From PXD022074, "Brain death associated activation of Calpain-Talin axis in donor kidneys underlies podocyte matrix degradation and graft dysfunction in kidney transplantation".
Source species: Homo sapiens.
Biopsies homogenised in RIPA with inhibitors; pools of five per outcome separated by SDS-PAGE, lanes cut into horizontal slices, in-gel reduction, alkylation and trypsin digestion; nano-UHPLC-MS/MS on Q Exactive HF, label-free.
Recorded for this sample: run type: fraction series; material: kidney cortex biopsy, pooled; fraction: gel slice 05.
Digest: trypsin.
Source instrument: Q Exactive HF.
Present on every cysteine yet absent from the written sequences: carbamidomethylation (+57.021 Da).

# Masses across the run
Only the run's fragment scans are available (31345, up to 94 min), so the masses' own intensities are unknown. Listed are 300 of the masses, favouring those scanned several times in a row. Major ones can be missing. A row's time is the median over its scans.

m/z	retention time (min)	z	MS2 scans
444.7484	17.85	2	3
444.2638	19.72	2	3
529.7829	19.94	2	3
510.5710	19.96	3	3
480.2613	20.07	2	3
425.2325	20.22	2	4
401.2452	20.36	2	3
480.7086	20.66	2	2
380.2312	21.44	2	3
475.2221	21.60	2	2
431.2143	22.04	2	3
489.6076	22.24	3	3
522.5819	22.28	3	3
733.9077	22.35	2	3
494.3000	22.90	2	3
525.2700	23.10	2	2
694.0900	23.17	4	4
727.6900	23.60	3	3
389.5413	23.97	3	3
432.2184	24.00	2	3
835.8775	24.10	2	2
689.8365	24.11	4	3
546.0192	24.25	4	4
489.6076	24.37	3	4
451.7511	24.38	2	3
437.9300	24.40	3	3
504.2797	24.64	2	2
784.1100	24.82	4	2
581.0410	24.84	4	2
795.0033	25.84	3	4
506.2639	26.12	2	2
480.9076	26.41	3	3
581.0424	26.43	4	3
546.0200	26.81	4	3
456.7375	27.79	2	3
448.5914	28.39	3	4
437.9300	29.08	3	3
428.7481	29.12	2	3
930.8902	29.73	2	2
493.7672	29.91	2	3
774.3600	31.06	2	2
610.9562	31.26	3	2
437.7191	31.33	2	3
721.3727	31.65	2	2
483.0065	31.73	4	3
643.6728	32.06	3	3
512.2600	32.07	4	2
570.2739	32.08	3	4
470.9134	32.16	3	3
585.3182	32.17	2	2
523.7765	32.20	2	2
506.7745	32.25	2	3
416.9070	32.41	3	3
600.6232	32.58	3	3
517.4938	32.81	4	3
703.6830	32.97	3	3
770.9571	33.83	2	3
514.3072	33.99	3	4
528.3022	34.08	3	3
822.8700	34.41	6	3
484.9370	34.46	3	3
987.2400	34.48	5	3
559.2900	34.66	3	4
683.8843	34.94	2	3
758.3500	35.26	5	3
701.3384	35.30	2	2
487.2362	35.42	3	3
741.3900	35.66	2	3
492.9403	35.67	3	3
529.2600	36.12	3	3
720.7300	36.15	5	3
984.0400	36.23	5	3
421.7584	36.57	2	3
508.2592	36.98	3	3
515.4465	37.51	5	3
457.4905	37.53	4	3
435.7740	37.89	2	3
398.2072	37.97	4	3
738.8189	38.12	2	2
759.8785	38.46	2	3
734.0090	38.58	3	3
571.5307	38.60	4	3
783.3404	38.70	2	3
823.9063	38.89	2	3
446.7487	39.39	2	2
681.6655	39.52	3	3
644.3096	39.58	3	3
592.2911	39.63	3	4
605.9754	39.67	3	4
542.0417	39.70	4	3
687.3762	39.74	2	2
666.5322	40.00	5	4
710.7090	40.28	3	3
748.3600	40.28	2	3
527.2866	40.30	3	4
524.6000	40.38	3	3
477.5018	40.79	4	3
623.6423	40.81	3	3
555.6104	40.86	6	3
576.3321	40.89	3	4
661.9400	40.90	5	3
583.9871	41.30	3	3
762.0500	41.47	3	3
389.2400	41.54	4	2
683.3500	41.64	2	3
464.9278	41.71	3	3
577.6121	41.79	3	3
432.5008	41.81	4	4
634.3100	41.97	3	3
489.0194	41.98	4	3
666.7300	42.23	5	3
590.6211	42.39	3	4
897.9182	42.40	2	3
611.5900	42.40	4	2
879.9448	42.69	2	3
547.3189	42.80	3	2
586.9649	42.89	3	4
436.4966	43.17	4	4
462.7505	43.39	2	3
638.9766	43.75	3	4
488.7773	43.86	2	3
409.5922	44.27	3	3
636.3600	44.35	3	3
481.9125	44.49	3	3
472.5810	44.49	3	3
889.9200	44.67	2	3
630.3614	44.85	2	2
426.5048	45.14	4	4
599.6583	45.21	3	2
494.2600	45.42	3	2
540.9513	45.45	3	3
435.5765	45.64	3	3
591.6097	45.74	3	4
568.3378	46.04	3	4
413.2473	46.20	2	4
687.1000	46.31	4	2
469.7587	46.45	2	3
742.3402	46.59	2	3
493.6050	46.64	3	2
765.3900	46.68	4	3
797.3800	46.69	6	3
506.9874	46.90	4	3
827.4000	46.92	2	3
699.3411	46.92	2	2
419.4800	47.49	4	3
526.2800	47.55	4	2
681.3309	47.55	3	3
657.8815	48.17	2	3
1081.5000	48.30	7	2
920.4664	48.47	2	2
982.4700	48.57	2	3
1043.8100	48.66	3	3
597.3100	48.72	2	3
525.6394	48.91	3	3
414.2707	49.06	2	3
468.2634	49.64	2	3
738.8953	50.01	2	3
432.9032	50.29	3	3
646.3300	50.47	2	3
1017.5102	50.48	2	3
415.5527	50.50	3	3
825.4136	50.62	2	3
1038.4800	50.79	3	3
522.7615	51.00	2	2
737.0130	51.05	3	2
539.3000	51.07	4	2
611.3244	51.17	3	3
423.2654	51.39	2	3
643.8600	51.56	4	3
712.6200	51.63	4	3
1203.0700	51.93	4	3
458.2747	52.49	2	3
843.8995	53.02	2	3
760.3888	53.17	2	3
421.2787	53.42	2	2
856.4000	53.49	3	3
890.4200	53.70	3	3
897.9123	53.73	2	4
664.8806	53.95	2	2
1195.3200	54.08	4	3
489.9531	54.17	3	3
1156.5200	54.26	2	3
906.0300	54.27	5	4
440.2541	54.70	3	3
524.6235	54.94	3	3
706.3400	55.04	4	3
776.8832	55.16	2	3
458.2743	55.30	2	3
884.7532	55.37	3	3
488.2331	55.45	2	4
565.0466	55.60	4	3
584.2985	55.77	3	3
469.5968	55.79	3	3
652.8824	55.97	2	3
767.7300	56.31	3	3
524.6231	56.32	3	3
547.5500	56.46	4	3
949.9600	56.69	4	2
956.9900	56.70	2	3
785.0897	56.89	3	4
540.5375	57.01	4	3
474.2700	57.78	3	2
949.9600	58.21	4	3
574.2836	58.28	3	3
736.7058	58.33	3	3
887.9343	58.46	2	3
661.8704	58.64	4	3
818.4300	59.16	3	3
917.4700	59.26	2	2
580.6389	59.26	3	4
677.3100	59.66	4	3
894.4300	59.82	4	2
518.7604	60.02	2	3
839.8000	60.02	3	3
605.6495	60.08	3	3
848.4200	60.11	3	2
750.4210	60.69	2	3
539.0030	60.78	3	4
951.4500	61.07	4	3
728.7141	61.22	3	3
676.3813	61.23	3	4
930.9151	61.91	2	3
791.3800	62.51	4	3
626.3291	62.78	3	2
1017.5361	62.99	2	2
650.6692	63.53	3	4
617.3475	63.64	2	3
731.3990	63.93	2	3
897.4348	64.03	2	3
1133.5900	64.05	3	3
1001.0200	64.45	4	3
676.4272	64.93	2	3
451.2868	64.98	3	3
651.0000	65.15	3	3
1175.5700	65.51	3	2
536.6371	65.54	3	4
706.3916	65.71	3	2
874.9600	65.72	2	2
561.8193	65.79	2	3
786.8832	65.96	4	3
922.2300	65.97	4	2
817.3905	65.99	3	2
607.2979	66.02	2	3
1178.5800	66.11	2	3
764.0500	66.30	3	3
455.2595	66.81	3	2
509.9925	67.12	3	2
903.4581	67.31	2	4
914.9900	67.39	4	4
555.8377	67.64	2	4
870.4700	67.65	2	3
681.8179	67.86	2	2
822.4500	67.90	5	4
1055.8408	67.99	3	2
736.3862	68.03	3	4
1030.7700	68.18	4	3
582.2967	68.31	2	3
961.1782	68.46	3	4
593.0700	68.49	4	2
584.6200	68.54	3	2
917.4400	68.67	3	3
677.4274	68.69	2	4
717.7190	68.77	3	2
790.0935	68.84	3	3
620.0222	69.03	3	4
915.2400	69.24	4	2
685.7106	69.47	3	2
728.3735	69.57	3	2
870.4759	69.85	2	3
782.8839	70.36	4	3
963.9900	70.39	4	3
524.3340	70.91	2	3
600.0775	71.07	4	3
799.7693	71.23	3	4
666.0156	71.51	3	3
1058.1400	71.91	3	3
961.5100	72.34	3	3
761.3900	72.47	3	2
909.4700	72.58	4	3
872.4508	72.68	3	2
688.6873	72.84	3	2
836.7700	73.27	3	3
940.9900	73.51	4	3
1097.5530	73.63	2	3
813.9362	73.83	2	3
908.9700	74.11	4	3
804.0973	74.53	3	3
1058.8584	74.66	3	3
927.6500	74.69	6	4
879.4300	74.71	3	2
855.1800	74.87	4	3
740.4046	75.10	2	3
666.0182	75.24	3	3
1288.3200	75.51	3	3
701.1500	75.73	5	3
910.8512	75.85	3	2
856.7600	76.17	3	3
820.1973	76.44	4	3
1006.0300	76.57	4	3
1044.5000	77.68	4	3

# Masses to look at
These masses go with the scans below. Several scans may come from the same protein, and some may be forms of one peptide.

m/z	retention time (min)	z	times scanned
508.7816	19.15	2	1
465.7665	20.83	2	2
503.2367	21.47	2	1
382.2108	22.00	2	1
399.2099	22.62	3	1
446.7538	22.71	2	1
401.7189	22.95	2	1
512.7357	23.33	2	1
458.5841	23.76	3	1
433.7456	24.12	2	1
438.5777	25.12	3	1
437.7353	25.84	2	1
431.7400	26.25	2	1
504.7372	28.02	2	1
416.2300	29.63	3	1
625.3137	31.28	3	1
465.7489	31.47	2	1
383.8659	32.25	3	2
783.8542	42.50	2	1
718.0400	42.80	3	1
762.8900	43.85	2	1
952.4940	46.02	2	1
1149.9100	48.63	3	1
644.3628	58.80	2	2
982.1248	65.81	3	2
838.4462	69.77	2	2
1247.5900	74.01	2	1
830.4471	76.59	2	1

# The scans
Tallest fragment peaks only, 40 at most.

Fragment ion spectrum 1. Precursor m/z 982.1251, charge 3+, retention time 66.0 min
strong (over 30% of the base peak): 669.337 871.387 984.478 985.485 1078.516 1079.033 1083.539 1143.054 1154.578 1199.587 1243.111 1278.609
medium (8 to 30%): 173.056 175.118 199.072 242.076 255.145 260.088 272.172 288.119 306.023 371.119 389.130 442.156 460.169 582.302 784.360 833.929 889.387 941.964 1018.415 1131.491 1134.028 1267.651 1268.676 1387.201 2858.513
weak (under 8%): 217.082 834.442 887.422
Ranking:
- DGSEASLEWSSERQDIAVISDSYFPR 99%
Protein: Laminin subunit gamma-1 (LAMC1, P11047)
Interpreted peaks: 985.485 -> y(17)²⁺; 669.337 -> y(5); 984.478 -> y(8); 1078.516 -> y(18)²⁺; 871.387 -> y(7); 1143.054 -> y(19)²⁺; 1243.111 -> y(21)²⁺; 1154.578 -> y(10); 1199.587 -> y(20)²⁺; 1278.609 -> y(22)²⁺; 1083.539 -> y(9); 784.360 -> y(6); 255.145 -> y(2)-NH3; 371.119 -> b(4)-H2O; 833.929 -> y(14)²⁺; 442.156 -> b(5)-H2O; 1267.651 -> y(11); 242.076 -> b(3)-H2O; 941.964 -> y(16)²⁺; 175.118 -> y(1); 460.169 -> b(5); 260.088 -> b(3); 288.119 -> int(SEA); 272.172 -> y(2); 199.072 -> int(SE-H2O); 389.130 -> b(4); 173.056 -> b(2); 1134.028 -> y(19)-H2O²⁺; 582.302 -> y(4); 217.082 -> int(SE)

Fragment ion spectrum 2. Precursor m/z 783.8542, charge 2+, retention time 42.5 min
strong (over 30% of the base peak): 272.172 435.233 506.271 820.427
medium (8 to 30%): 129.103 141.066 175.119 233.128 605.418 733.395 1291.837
Ranking:
- EKNGAEESESFSPR 50%
Protein: FYN-binding protein 2 (FYB2, Q5VWT5), if the peptide is right
Interpreted peaks: 272.172 -> y(2); 506.271 -> y(4); 175.119 -> y(1)

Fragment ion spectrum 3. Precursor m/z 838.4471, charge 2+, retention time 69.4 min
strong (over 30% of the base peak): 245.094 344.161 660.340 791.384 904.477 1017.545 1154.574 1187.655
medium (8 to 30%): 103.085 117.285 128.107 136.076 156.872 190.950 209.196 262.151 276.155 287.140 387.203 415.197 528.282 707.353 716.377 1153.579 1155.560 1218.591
Ranking:
- MLPM[Oxidation]GLIIMPGMISR 85%
Protein: Sodium/mannose cotransporter SLC5A10 (SLC5A10, A0PJK1)
Interpreted peaks: 904.477 -> y(8); 660.340 -> y(6); 1017.545 -> y(9); 1187.655 -> y(11); 245.094 -> int(PM[Oxidation]); 791.384 -> y(7); 528.282 -> int(PM[Oxidation]GLI); 415.197 -> int(LPM[Oxidation]G); 716.377 -> y(13)²⁺; 262.151 -> y(2)

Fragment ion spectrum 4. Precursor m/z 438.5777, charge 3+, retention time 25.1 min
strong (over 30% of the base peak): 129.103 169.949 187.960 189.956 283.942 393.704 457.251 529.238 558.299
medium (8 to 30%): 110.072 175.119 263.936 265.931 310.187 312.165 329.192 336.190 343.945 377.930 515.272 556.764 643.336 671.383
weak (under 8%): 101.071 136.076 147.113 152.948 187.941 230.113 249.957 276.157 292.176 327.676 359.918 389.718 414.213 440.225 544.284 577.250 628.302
Ranking:
- VKDATQITQGPR 99%
Protein: Neural cell adhesion molecule L1 (L1CAM, P32004)
Interpreted peaks: 558.299 -> y(5); 457.251 -> y(4); 175.119 -> y(1); 671.383 -> y(6); 329.192 -> y(3); 336.190 -> y(6)²⁺; 515.272 -> b(5); 643.336 -> b(6); 312.165 -> y(3)-NH3; 101.071 -> immonium Q; 440.225 -> y(4)-NH3; 327.676 -> y(6)-NH3²⁺

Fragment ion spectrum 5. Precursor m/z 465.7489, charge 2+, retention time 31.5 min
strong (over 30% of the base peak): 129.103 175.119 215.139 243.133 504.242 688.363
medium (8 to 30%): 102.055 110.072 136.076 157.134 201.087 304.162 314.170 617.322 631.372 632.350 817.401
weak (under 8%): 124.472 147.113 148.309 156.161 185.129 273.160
Ranking:
- LEALAEER 99%
Protein: Spectrin beta chain, non-erythrocytic 2 (SPTBN2, O15020)
Interpreted peaks: 688.363 -> y(6); 215.139 -> a(2); 243.133 -> b(2); 175.119 -> y(1); 504.242 -> y(4); 617.322 -> y(5); 304.162 -> y(2); 817.401 -> y(7); 314.170 -> b(3); 102.055 -> immonium E; 157.134 -> int(AL-CO); 201.087 -> int(EA); 185.129 -> int(AL)

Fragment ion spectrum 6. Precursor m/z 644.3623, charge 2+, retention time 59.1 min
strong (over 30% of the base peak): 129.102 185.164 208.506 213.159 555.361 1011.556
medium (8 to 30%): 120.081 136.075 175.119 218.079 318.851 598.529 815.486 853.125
Ranking:
- LVMELM[Oxidation]PIGLR 85%
Protein: Sodium/mannose cotransporter SLC5A10 (SLC5A10, A0PJK1)
Interpreted peaks: 185.164 -> a(2); 555.361 -> y(5); 213.159 -> b(2); 815.486 -> y(7); 175.119 -> y(1)

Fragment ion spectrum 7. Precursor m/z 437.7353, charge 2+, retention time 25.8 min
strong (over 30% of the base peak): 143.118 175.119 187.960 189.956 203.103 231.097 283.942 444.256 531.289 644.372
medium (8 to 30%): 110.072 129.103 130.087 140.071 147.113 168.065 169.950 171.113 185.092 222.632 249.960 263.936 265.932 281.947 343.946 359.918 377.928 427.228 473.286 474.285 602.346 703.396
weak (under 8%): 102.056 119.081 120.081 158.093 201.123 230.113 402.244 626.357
Ranking:
- TELSPTAR 98%
Protein: Sodium-dependent phosphate transport protein 4 (SLC17A3, O00476)
Interpreted peaks: 644.372 -> y(6); 203.103 -> a(2); 231.097 -> b(2); 175.119 -> y(1); 531.289 -> y(5); 444.256 -> y(4); 185.092 -> int(SP); 222.632 -> y(4)²⁺; 427.228 -> y(4)-NH3; 201.123 -> int(LS); 102.056 -> immonium E; 626.357 -> y(6)-H2O; 158.093 -> y(1)-NH3

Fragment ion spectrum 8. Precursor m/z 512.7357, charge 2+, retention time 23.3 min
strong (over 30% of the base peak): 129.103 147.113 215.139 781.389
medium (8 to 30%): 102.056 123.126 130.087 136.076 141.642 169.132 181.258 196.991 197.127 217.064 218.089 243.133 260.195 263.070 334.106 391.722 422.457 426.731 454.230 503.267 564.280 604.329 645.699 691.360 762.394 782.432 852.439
Ranking:
- M[Oxidation]DASTGDAIK 99%
Protein: Fermitin family homolog 2 (FERMT2, Q96AC1)
Interpreted peaks: 129.103 -> y(1)-H2O; 147.113 -> y(1); 691.360 -> y(7); 762.394 -> y(8); 263.070 -> b(2); 130.087 -> y(1)-NH3; 334.106 -> b(3); 604.329 -> y(6); 260.195 -> y(2)

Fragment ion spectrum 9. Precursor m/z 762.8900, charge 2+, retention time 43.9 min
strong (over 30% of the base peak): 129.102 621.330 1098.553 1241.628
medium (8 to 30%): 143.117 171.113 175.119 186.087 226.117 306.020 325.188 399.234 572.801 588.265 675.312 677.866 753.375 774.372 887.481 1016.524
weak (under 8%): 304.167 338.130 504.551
Ranking:
- GQAGLPGGLVSPGSGDR 90%
Protein: Junctional cadherin 5-associated protein (JCAD, Q9P266)
Interpreted peaks: 1098.553 -> y(12); 175.119 -> y(1); 325.188 -> int(GLPG); 186.087 -> b(2); 675.312 -> y(7); 774.372 -> y(8); 588.265 -> y(6)

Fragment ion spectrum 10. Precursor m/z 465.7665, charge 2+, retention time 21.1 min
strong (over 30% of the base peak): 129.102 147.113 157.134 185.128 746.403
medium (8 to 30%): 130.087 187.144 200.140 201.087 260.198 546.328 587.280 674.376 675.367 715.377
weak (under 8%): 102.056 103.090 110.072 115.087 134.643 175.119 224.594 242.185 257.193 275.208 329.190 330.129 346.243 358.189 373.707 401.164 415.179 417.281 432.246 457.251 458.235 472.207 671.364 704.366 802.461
Ranking:
- ALAEEAAKK 99%
Protein: Laminin subunit gamma-1 (LAMC1, P11047)
Interpreted peaks: 129.102 -> y(1)-H2O; 157.134 -> a(2); 746.403 -> y(7); 185.128 -> b(2); 147.113 -> y(1); 130.087 -> y(1)-NH3; 675.367 -> y(6); 546.328 -> y(5); 201.087 -> int(AE); 200.140 -> int(AK); 373.707 -> y(7)²⁺; 417.281 -> y(4); 275.208 -> y(2); 401.164 -> int(AEEA); 330.129 -> int(AEE); 346.243 -> y(3); 102.056 -> immonium E; 457.251 -> precursor-NH3²⁺

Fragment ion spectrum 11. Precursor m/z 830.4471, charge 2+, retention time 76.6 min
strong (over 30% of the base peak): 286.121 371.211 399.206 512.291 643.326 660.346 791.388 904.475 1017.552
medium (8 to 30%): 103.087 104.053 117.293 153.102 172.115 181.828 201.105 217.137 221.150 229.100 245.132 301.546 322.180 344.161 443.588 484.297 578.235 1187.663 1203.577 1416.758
Against scan 3, this peptide measures about 16.00 Da lighter. The peaks in common include that scan's y(6), y(7), y(8), y(9) and y(11).
Ranking:
- MLPMGLIIMPGMISR 90%
Protein: Sodium/mannose cotransporter SLC5A10 (SLC5A10, A0PJK1)
Interpreted peaks: 904.475 -> y(8); 1017.552 -> y(9); 660.346 -> y(6); 286.121 -> int(PMG); 399.206 -> int(LPMG); 791.388 -> y(7); 512.291 -> int(PMGLI); 643.326 -> b(6); 217.137 -> a(2); 1187.663 -> y(11); 201.105 -> int(PM-CO); 229.100 -> int(PM); 245.132 -> b(2); 104.053 -> immonium M

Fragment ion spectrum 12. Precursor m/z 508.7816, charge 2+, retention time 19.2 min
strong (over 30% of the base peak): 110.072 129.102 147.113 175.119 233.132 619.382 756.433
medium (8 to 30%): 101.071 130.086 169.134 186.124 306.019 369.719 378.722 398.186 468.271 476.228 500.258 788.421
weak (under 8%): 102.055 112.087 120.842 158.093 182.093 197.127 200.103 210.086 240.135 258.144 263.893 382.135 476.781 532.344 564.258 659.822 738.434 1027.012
Ranking:
- M[Oxidation]IHSLSGKK 98%
Protein: Kynurenine 3-monooxygenase (KMO, O15229)
Interpreted peaks: 129.102 -> y(1)-H2O; 110.072 -> immonium H; 233.132 -> a(2); 147.113 -> y(1); 619.382 -> y(6); 756.433 -> y(7); 130.086 -> y(1)-NH3; 378.722 -> y(7)²⁺; 186.124 -> int(GK); 398.186 -> b(3); 369.719 -> y(7)-H2O²⁺; 476.781 -> precursor-CH4SO²⁺; 738.434 -> y(7)-H2O; 532.344 -> y(5); 240.135 -> int(LSG-H2O); 258.144 -> int(LSG); 197.127 -> b(2)-CH4SO

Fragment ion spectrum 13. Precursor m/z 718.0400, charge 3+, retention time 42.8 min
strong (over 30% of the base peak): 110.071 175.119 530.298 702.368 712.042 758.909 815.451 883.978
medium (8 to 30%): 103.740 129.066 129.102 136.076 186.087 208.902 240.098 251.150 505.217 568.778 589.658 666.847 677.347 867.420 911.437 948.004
Ranking:
- EQQHLLASADTGRDLTGALR 90%
Protein: Spectrin beta chain, non-erythrocytic 2 (SPTBN2, O15020)
Interpreted peaks: 758.909 -> y(15)²⁺; 530.298 -> y(10)²⁺; 815.451 -> y(16)²⁺; 712.042 -> precursor-H2O³⁺; 883.978 -> y(17)²⁺; 110.071 -> immonium H; 175.119 -> y(1); 702.368 -> y(14)²⁺; 666.847 -> y(13)²⁺; 240.098 -> b(2)-H2O; 251.150 -> int(HL); 505.217 -> b(4)-H2O; 948.004 -> y(18)²⁺; 589.658 -> y(17)³⁺; 129.066 -> int(GA)

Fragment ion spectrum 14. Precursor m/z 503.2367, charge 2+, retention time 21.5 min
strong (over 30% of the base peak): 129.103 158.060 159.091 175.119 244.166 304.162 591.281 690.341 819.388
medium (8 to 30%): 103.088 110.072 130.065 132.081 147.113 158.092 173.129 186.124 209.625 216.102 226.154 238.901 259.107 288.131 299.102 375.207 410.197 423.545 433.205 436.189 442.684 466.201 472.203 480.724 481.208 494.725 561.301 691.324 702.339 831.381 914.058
Ranking:
- WEEKEER 99%
Protein: Lysocardiolipin acyltransferase 1 (LCLAT1, Q6UWP7)
Interpreted peaks: 159.091 -> immonium W; 690.341 -> y(5); 819.388 -> y(6); 175.119 -> y(1); 304.162 -> y(2); 561.301 -> y(4); 433.205 -> y(3); 494.725 -> precursor-NH3²⁺; 410.197 -> y(6)²⁺; 158.092 -> y(1)-NH3

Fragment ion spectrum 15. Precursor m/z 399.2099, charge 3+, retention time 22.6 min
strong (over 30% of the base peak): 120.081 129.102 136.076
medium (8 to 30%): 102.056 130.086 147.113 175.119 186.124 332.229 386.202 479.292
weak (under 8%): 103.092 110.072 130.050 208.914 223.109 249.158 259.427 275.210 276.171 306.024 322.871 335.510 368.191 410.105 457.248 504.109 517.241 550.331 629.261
Ranking:
- KQEMEAFGKK 99%
Protein: Spectrin beta chain, non-erythrocytic 2 (SPTBN2, O15020)
Interpreted peaks: 129.102 -> y(1)-H2O; 120.081 -> immonium F; 147.113 -> y(1); 332.229 -> y(3); 102.056 -> immonium E; 479.292 -> y(4); 386.202 -> b(3); 130.086 -> y(1)-NH3; 517.241 -> b(4); 550.331 -> y(5); 368.191 -> b(3)-H2O; 629.261 -> b(5)-NH3; 275.210 -> y(2)

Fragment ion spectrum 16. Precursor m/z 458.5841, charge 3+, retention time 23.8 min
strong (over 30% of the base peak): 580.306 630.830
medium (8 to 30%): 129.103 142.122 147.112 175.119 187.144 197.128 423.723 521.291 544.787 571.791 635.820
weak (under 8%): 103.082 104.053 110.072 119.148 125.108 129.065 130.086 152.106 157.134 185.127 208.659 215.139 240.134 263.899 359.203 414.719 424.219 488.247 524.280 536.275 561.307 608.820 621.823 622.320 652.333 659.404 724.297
Ranking:
- LTALEEREKER 99%
Protein: Spectrin beta chain, non-erythrocytic 2 (SPTBN2, O15020)
Interpreted peaks: 580.306 -> y(9)²⁺; 630.830 -> y(10)²⁺; 175.119 -> y(1); 544.787 -> y(8)²⁺; 187.144 -> a(2); 423.723 -> y(6)²⁺; 571.791 -> y(9)-NH3²⁺; 197.128 -> b(2)-H2O; 622.320 -> y(10)-NH3²⁺; 215.139 -> b(2); 536.275 -> y(8)-NH3²⁺; 157.134 -> int(AL-CO); 414.719 -> y(6)-H2O²⁺; 488.247 -> y(7)²⁺; 359.203 -> y(5)²⁺; 185.127 -> int(AL); 621.823 -> y(10)-H2O²⁺

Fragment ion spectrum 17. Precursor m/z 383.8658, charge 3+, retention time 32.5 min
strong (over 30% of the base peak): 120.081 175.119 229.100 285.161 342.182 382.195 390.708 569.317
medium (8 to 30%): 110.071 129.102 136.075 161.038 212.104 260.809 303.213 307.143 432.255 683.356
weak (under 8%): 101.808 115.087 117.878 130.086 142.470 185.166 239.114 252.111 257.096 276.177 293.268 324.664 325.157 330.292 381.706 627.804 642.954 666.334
Ranking: no peptide assigned

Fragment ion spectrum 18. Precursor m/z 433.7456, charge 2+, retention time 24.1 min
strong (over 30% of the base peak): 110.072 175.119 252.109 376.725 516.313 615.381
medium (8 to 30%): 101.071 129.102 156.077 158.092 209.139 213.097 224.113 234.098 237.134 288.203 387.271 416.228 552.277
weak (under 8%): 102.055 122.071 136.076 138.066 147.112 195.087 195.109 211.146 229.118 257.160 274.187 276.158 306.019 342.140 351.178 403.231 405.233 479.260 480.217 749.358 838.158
Ranking:
- GGHVEIVR 99%
Protein: Kinase D-interacting substrate of 220 kDa (KIDINS220, Q9ULH0)
Interpreted peaks: 110.072 -> immonium H; 615.381 -> y(5); 516.313 -> y(4); 252.109 -> b(3); 175.119 -> y(1); 376.725 -> y(6)²⁺; 234.098 -> b(3)-H2O; 209.139 -> int(HV-CO); 224.113 -> a(3); 387.271 -> y(3); 237.134 -> int(HV); 158.092 -> y(1)-NH3; 195.087 -> int(GH); 351.178 -> b(4); 405.233 -> y(7)²⁺; 229.118 -> int(VE); 257.160 -> y(2)-NH3; 102.055 -> immonium E; 479.260 -> int(HVEI); 480.217 -> b(5); 274.187 -> y(2)

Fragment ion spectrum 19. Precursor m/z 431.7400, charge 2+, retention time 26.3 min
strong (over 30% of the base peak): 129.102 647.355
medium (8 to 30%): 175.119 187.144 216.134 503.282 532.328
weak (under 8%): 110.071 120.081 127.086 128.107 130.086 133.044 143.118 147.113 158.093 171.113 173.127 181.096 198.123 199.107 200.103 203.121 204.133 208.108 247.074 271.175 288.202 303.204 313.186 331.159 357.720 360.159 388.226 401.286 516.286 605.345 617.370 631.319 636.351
Ranking:
- KSDFPLR 65%
Protein: Zinc finger protein 613 (ZNF613, Q6PF04), if the peptide is right
Interpreted peaks: 647.355 -> y(5); 175.119 -> y(1); 532.328 -> y(4); 216.134 -> b(2); 120.081 -> immonium F; 271.175 -> y(2)-NH3; 199.107 -> b(2)-NH3; 158.093 -> y(1)-NH3; 331.159 -> b(3); 198.123 -> b(2)-H2O; 288.202 -> y(2)

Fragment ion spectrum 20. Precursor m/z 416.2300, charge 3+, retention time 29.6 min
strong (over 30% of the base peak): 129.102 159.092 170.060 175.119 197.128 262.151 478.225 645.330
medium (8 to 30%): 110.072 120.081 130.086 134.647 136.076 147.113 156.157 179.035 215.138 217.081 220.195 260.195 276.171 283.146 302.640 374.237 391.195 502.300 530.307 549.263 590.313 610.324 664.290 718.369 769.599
Ranking: unidentified

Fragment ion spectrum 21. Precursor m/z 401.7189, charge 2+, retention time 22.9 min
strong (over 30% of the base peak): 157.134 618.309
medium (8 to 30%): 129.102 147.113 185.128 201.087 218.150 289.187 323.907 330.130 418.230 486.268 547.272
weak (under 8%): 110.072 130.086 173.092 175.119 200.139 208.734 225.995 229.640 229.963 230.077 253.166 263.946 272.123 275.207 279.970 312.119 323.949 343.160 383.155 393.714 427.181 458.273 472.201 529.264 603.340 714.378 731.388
Relative to scan 10, this peptide measures about 128.10 Da lighter. Recurring here: that scan's b(2) and y(1). Moved by the same mass: that scan's y(3) to 218.150 (y(2) here), y(4) to 289.187 (y(3) here), y(5) to 418.230 (y(4) here), y(6) to 547.272 (y(5) here), y(7) to 618.309 (y(6) here).
Ranking:
- ALAEEAAK 99%
Protein: Laminin subunit gamma-1 (LAMC1, P11047)
Interpreted peaks: 157.134 -> a(2); 618.309 -> y(6); 185.128 -> b(2); 129.102 -> y(1)-H2O; 201.087 -> int(AE); 330.130 -> int(AEE); 218.150 -> y(2); 418.230 -> y(4); 147.113 -> y(1); 289.187 -> y(3); 547.272 -> y(5); 130.086 -> y(1)-NH3; 731.388 -> y(7); 173.092 -> int(AE-CO); 200.139 -> y(2)-H2O; 529.264 -> y(5)-H2O; 312.119 -> int(AEE-H2O); 272.123 -> int(EAA)

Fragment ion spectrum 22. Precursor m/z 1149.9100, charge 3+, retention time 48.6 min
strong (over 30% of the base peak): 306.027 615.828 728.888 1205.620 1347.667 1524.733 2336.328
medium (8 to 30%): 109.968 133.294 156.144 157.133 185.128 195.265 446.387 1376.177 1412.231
Ranking: unidentified

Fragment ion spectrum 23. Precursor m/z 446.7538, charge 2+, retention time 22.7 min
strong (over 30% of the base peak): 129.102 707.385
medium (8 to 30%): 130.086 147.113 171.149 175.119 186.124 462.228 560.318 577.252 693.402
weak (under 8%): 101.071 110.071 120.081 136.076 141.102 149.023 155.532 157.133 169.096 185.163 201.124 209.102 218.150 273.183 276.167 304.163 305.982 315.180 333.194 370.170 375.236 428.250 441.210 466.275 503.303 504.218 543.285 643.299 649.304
Ranking:
- GKFGQVTR 99%
Protein: Laminin subunit alpha-4 (LAMA4, Q16363)
Interpreted peaks: 707.385 -> y(6); 175.119 -> y(1); 560.318 -> y(5); 186.124 -> b(2); 315.180 -> b(3)-H2O; 101.071 -> immonium Q; 276.167 -> y(2); 169.096 -> b(2)-NH3; 333.194 -> b(3); 543.285 -> y(5)-NH3; 375.236 -> y(3); 120.081 -> immonium F

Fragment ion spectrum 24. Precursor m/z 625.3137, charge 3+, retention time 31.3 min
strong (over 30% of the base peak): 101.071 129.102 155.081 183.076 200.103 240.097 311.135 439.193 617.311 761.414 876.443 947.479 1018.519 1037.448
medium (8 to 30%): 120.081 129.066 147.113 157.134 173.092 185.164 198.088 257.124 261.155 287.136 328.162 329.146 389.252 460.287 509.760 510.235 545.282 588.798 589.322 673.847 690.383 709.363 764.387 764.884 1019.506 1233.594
Ranking:
- EAQQALGSAAADATEAKNK 99%
Protein: Laminin subunit gamma-1 (LAMC1, P11047)
Interpreted peaks: 311.135 -> b(3)-H2O; 947.479 -> y(9); 101.071 -> immonium Q; 617.311 -> y(13)²⁺; 876.443 -> y(8); 183.076 -> b(2)-H2O; 761.414 -> y(7); 1018.519 -> y(10); 200.103 -> int(AQ); 129.102 -> y(1)-H2O; 439.193 -> b(4)-H2O; 328.162 -> int(AQQ); 690.383 -> y(6); 673.847 -> y(14)²⁺; 173.092 -> a(2); 510.235 -> b(5)-H2O; 1233.594 -> y(13); 261.155 -> y(2); 460.287 -> y(4); 764.884 -> y(16)-NH3²⁺; 257.124 -> int(QQ); 329.146 -> b(3); 589.322 -> y(5); 389.252 -> y(3); 709.363 -> y(15)²⁺; 147.113 -> y(1); 509.760 -> y(10)²⁺; 588.798 -> y(12)²⁺; 287.136 -> int(GSAA); 545.282 -> y(11)²⁺; 764.387 -> y(16)-H2O²⁺

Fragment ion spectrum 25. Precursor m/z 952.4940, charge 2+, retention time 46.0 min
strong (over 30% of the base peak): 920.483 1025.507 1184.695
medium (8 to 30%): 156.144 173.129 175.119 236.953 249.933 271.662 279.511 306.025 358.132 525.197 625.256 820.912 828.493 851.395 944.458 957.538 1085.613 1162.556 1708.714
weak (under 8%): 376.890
Ranking:
- SLM[Oxidation]EQDVKENEALLLR 90%
Protein: Fermitin family homolog 2 (FERMT2, Q96AC1)
Interpreted peaks: 1184.695 -> y(10); 1085.613 -> y(9); 957.538 -> y(8); 175.119 -> y(1); 828.493 -> y(7); 173.129 -> a(2)

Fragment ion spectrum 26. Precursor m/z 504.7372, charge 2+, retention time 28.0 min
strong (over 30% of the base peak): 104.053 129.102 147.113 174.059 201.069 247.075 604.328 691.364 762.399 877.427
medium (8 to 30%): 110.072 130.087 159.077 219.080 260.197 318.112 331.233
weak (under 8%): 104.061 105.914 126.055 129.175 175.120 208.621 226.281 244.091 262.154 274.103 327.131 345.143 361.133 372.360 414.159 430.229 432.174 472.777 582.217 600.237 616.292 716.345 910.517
Compared with scan 8, the neutral mass is about 16.00 Da lighter. Shared peaks include that scan's y(1), y(2), y(6), y(7) and y(8). Shifted by that mass: scan 8's b(2) to 247.075, b(3) to 318.112.
Ranking:
- MDASTGDAIK 99%
Protein: Fermitin family homolog 2 (FERMT2, Q96AC1)
Interpreted peaks: 104.053 -> immonium M; 247.075 -> b(2); 762.399 -> y(8); 877.427 -> y(9); 129.102 -> y(1)-H2O; 147.113 -> y(1); 691.364 -> y(7); 604.328 -> y(6); 219.080 -> a(2); 331.233 -> y(3); 318.112 -> b(3); 130.087 -> y(1)-NH3; 260.197 -> y(2); 159.077 -> int(AS); 274.103 -> int(DAS); 345.143 -> int(TGDA); 361.133 -> int(STGD); 244.091 -> int(GDA)

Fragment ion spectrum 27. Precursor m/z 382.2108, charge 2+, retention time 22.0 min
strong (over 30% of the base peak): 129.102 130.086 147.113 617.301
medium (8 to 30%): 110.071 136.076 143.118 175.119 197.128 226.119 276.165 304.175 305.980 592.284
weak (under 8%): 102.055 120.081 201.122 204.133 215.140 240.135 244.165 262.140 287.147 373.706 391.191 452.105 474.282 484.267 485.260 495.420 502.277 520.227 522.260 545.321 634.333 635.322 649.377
Ranking:
- KDKMGGK 45%
Protein: Dynein axonemal assembly factor 19 (DNAAF19, Q8IW40), if the peptide is right
Interpreted peaks: 129.102 -> y(1)-H2O; 147.113 -> y(1); 130.086 -> y(1)-NH3; 617.301 -> b(6); 226.119 -> b(2)-H2O; 635.322 -> y(6); 204.133 -> y(2); 485.260 -> b(4)-H2O

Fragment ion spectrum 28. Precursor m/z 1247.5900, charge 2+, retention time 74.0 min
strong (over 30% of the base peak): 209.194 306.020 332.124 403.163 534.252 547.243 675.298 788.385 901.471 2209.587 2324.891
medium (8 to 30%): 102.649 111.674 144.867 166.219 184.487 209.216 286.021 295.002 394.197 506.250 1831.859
Ranking: unidentified

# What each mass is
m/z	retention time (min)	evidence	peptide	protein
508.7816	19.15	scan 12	M[Oxidation]IHSLSGKK	KMO
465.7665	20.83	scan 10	ALAEEAAKK	LAMC1
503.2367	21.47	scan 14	WEEKEER	LCLAT1
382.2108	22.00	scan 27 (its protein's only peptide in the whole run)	KDKMGGK (only a guess)	DNAAF19, if the peptide is right (rests on one peptide)
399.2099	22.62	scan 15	KQEMEAFGKK	SPTBN2
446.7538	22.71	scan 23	GKFGQVTR	LAMA4
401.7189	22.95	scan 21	ALAEEAAK	LAMC1
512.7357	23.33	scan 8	M[Oxidation]DASTGDAIK	FERMT2
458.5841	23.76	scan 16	LTALEEREKER	SPTBN2
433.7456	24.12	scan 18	GGHVEIVR	KIDINS220
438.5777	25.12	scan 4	VKDATQITQGPR	L1CAM
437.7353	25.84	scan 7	TELSPTAR	SLC17A3
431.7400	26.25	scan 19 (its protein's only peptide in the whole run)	KSDFPLR (uncertain)	ZNF613, if the peptide is right (rests on one peptide)
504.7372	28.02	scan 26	MDASTGDAIK	FERMT2
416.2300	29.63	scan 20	not assigned	-
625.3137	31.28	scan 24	EAQQALGSAAADATEAKNK	LAMC1
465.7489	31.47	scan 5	LEALAEER	SPTBN2
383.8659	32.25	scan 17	not assigned	-
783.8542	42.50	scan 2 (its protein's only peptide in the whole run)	EKNGAEESESFSPR (uncertain)	FYB2, if the peptide is right (rests on one peptide)
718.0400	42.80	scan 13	EQQHLLASADTGRDLTGALR	SPTBN2
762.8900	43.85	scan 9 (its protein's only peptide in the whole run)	GQAGLPGGLVSPGSGDR	JCAD (rests on one peptide)
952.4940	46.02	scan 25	SLM[Oxidation]EQDVKENEALLLR	FERMT2
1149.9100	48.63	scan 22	not assigned	-
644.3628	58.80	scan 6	LVMELM[Oxidation]PIGLR	SLC5A10
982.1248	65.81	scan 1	DGSEASLEWSSERQDIAVISDSYFPR	LAMC1
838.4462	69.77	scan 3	MLPM[Oxidation]GLIIMPGMISR	SLC5A10
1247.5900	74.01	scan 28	not assigned	-
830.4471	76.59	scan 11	MLPMGLIIMPGMISR	SLC5A10

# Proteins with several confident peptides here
- Scans 1, 10, 21 and 24: 4 peptides of Laminin subunit gamma-1 (LAMC1, P11047). These scans cover residues 532-557, 1347-1355 and 1407-1425 of its 1609 residues.
- Scans 3, 6 and 11: 2 peptides of Sodium/mannose cotransporter SLC5A10 (SLC5A10, A0PJK1). These scans cover residues 309-323 and 356-366 of its 596 residues.
- Scans 5, 13, 15 and 16: 4 peptides of Spectrin beta chain, non-erythrocytic 2 (SPTBN2, O15020). These scans cover residues 659-678, 732-739, 2075-2085 and 2228-2237 of its 2390 residues.
- Scans 8, 25 and 26: 2 peptides of Fermitin family homolog 2 (FERMT2, Q96AC1). These scans cover residues 258-273 and 596-605 of its 680 residues.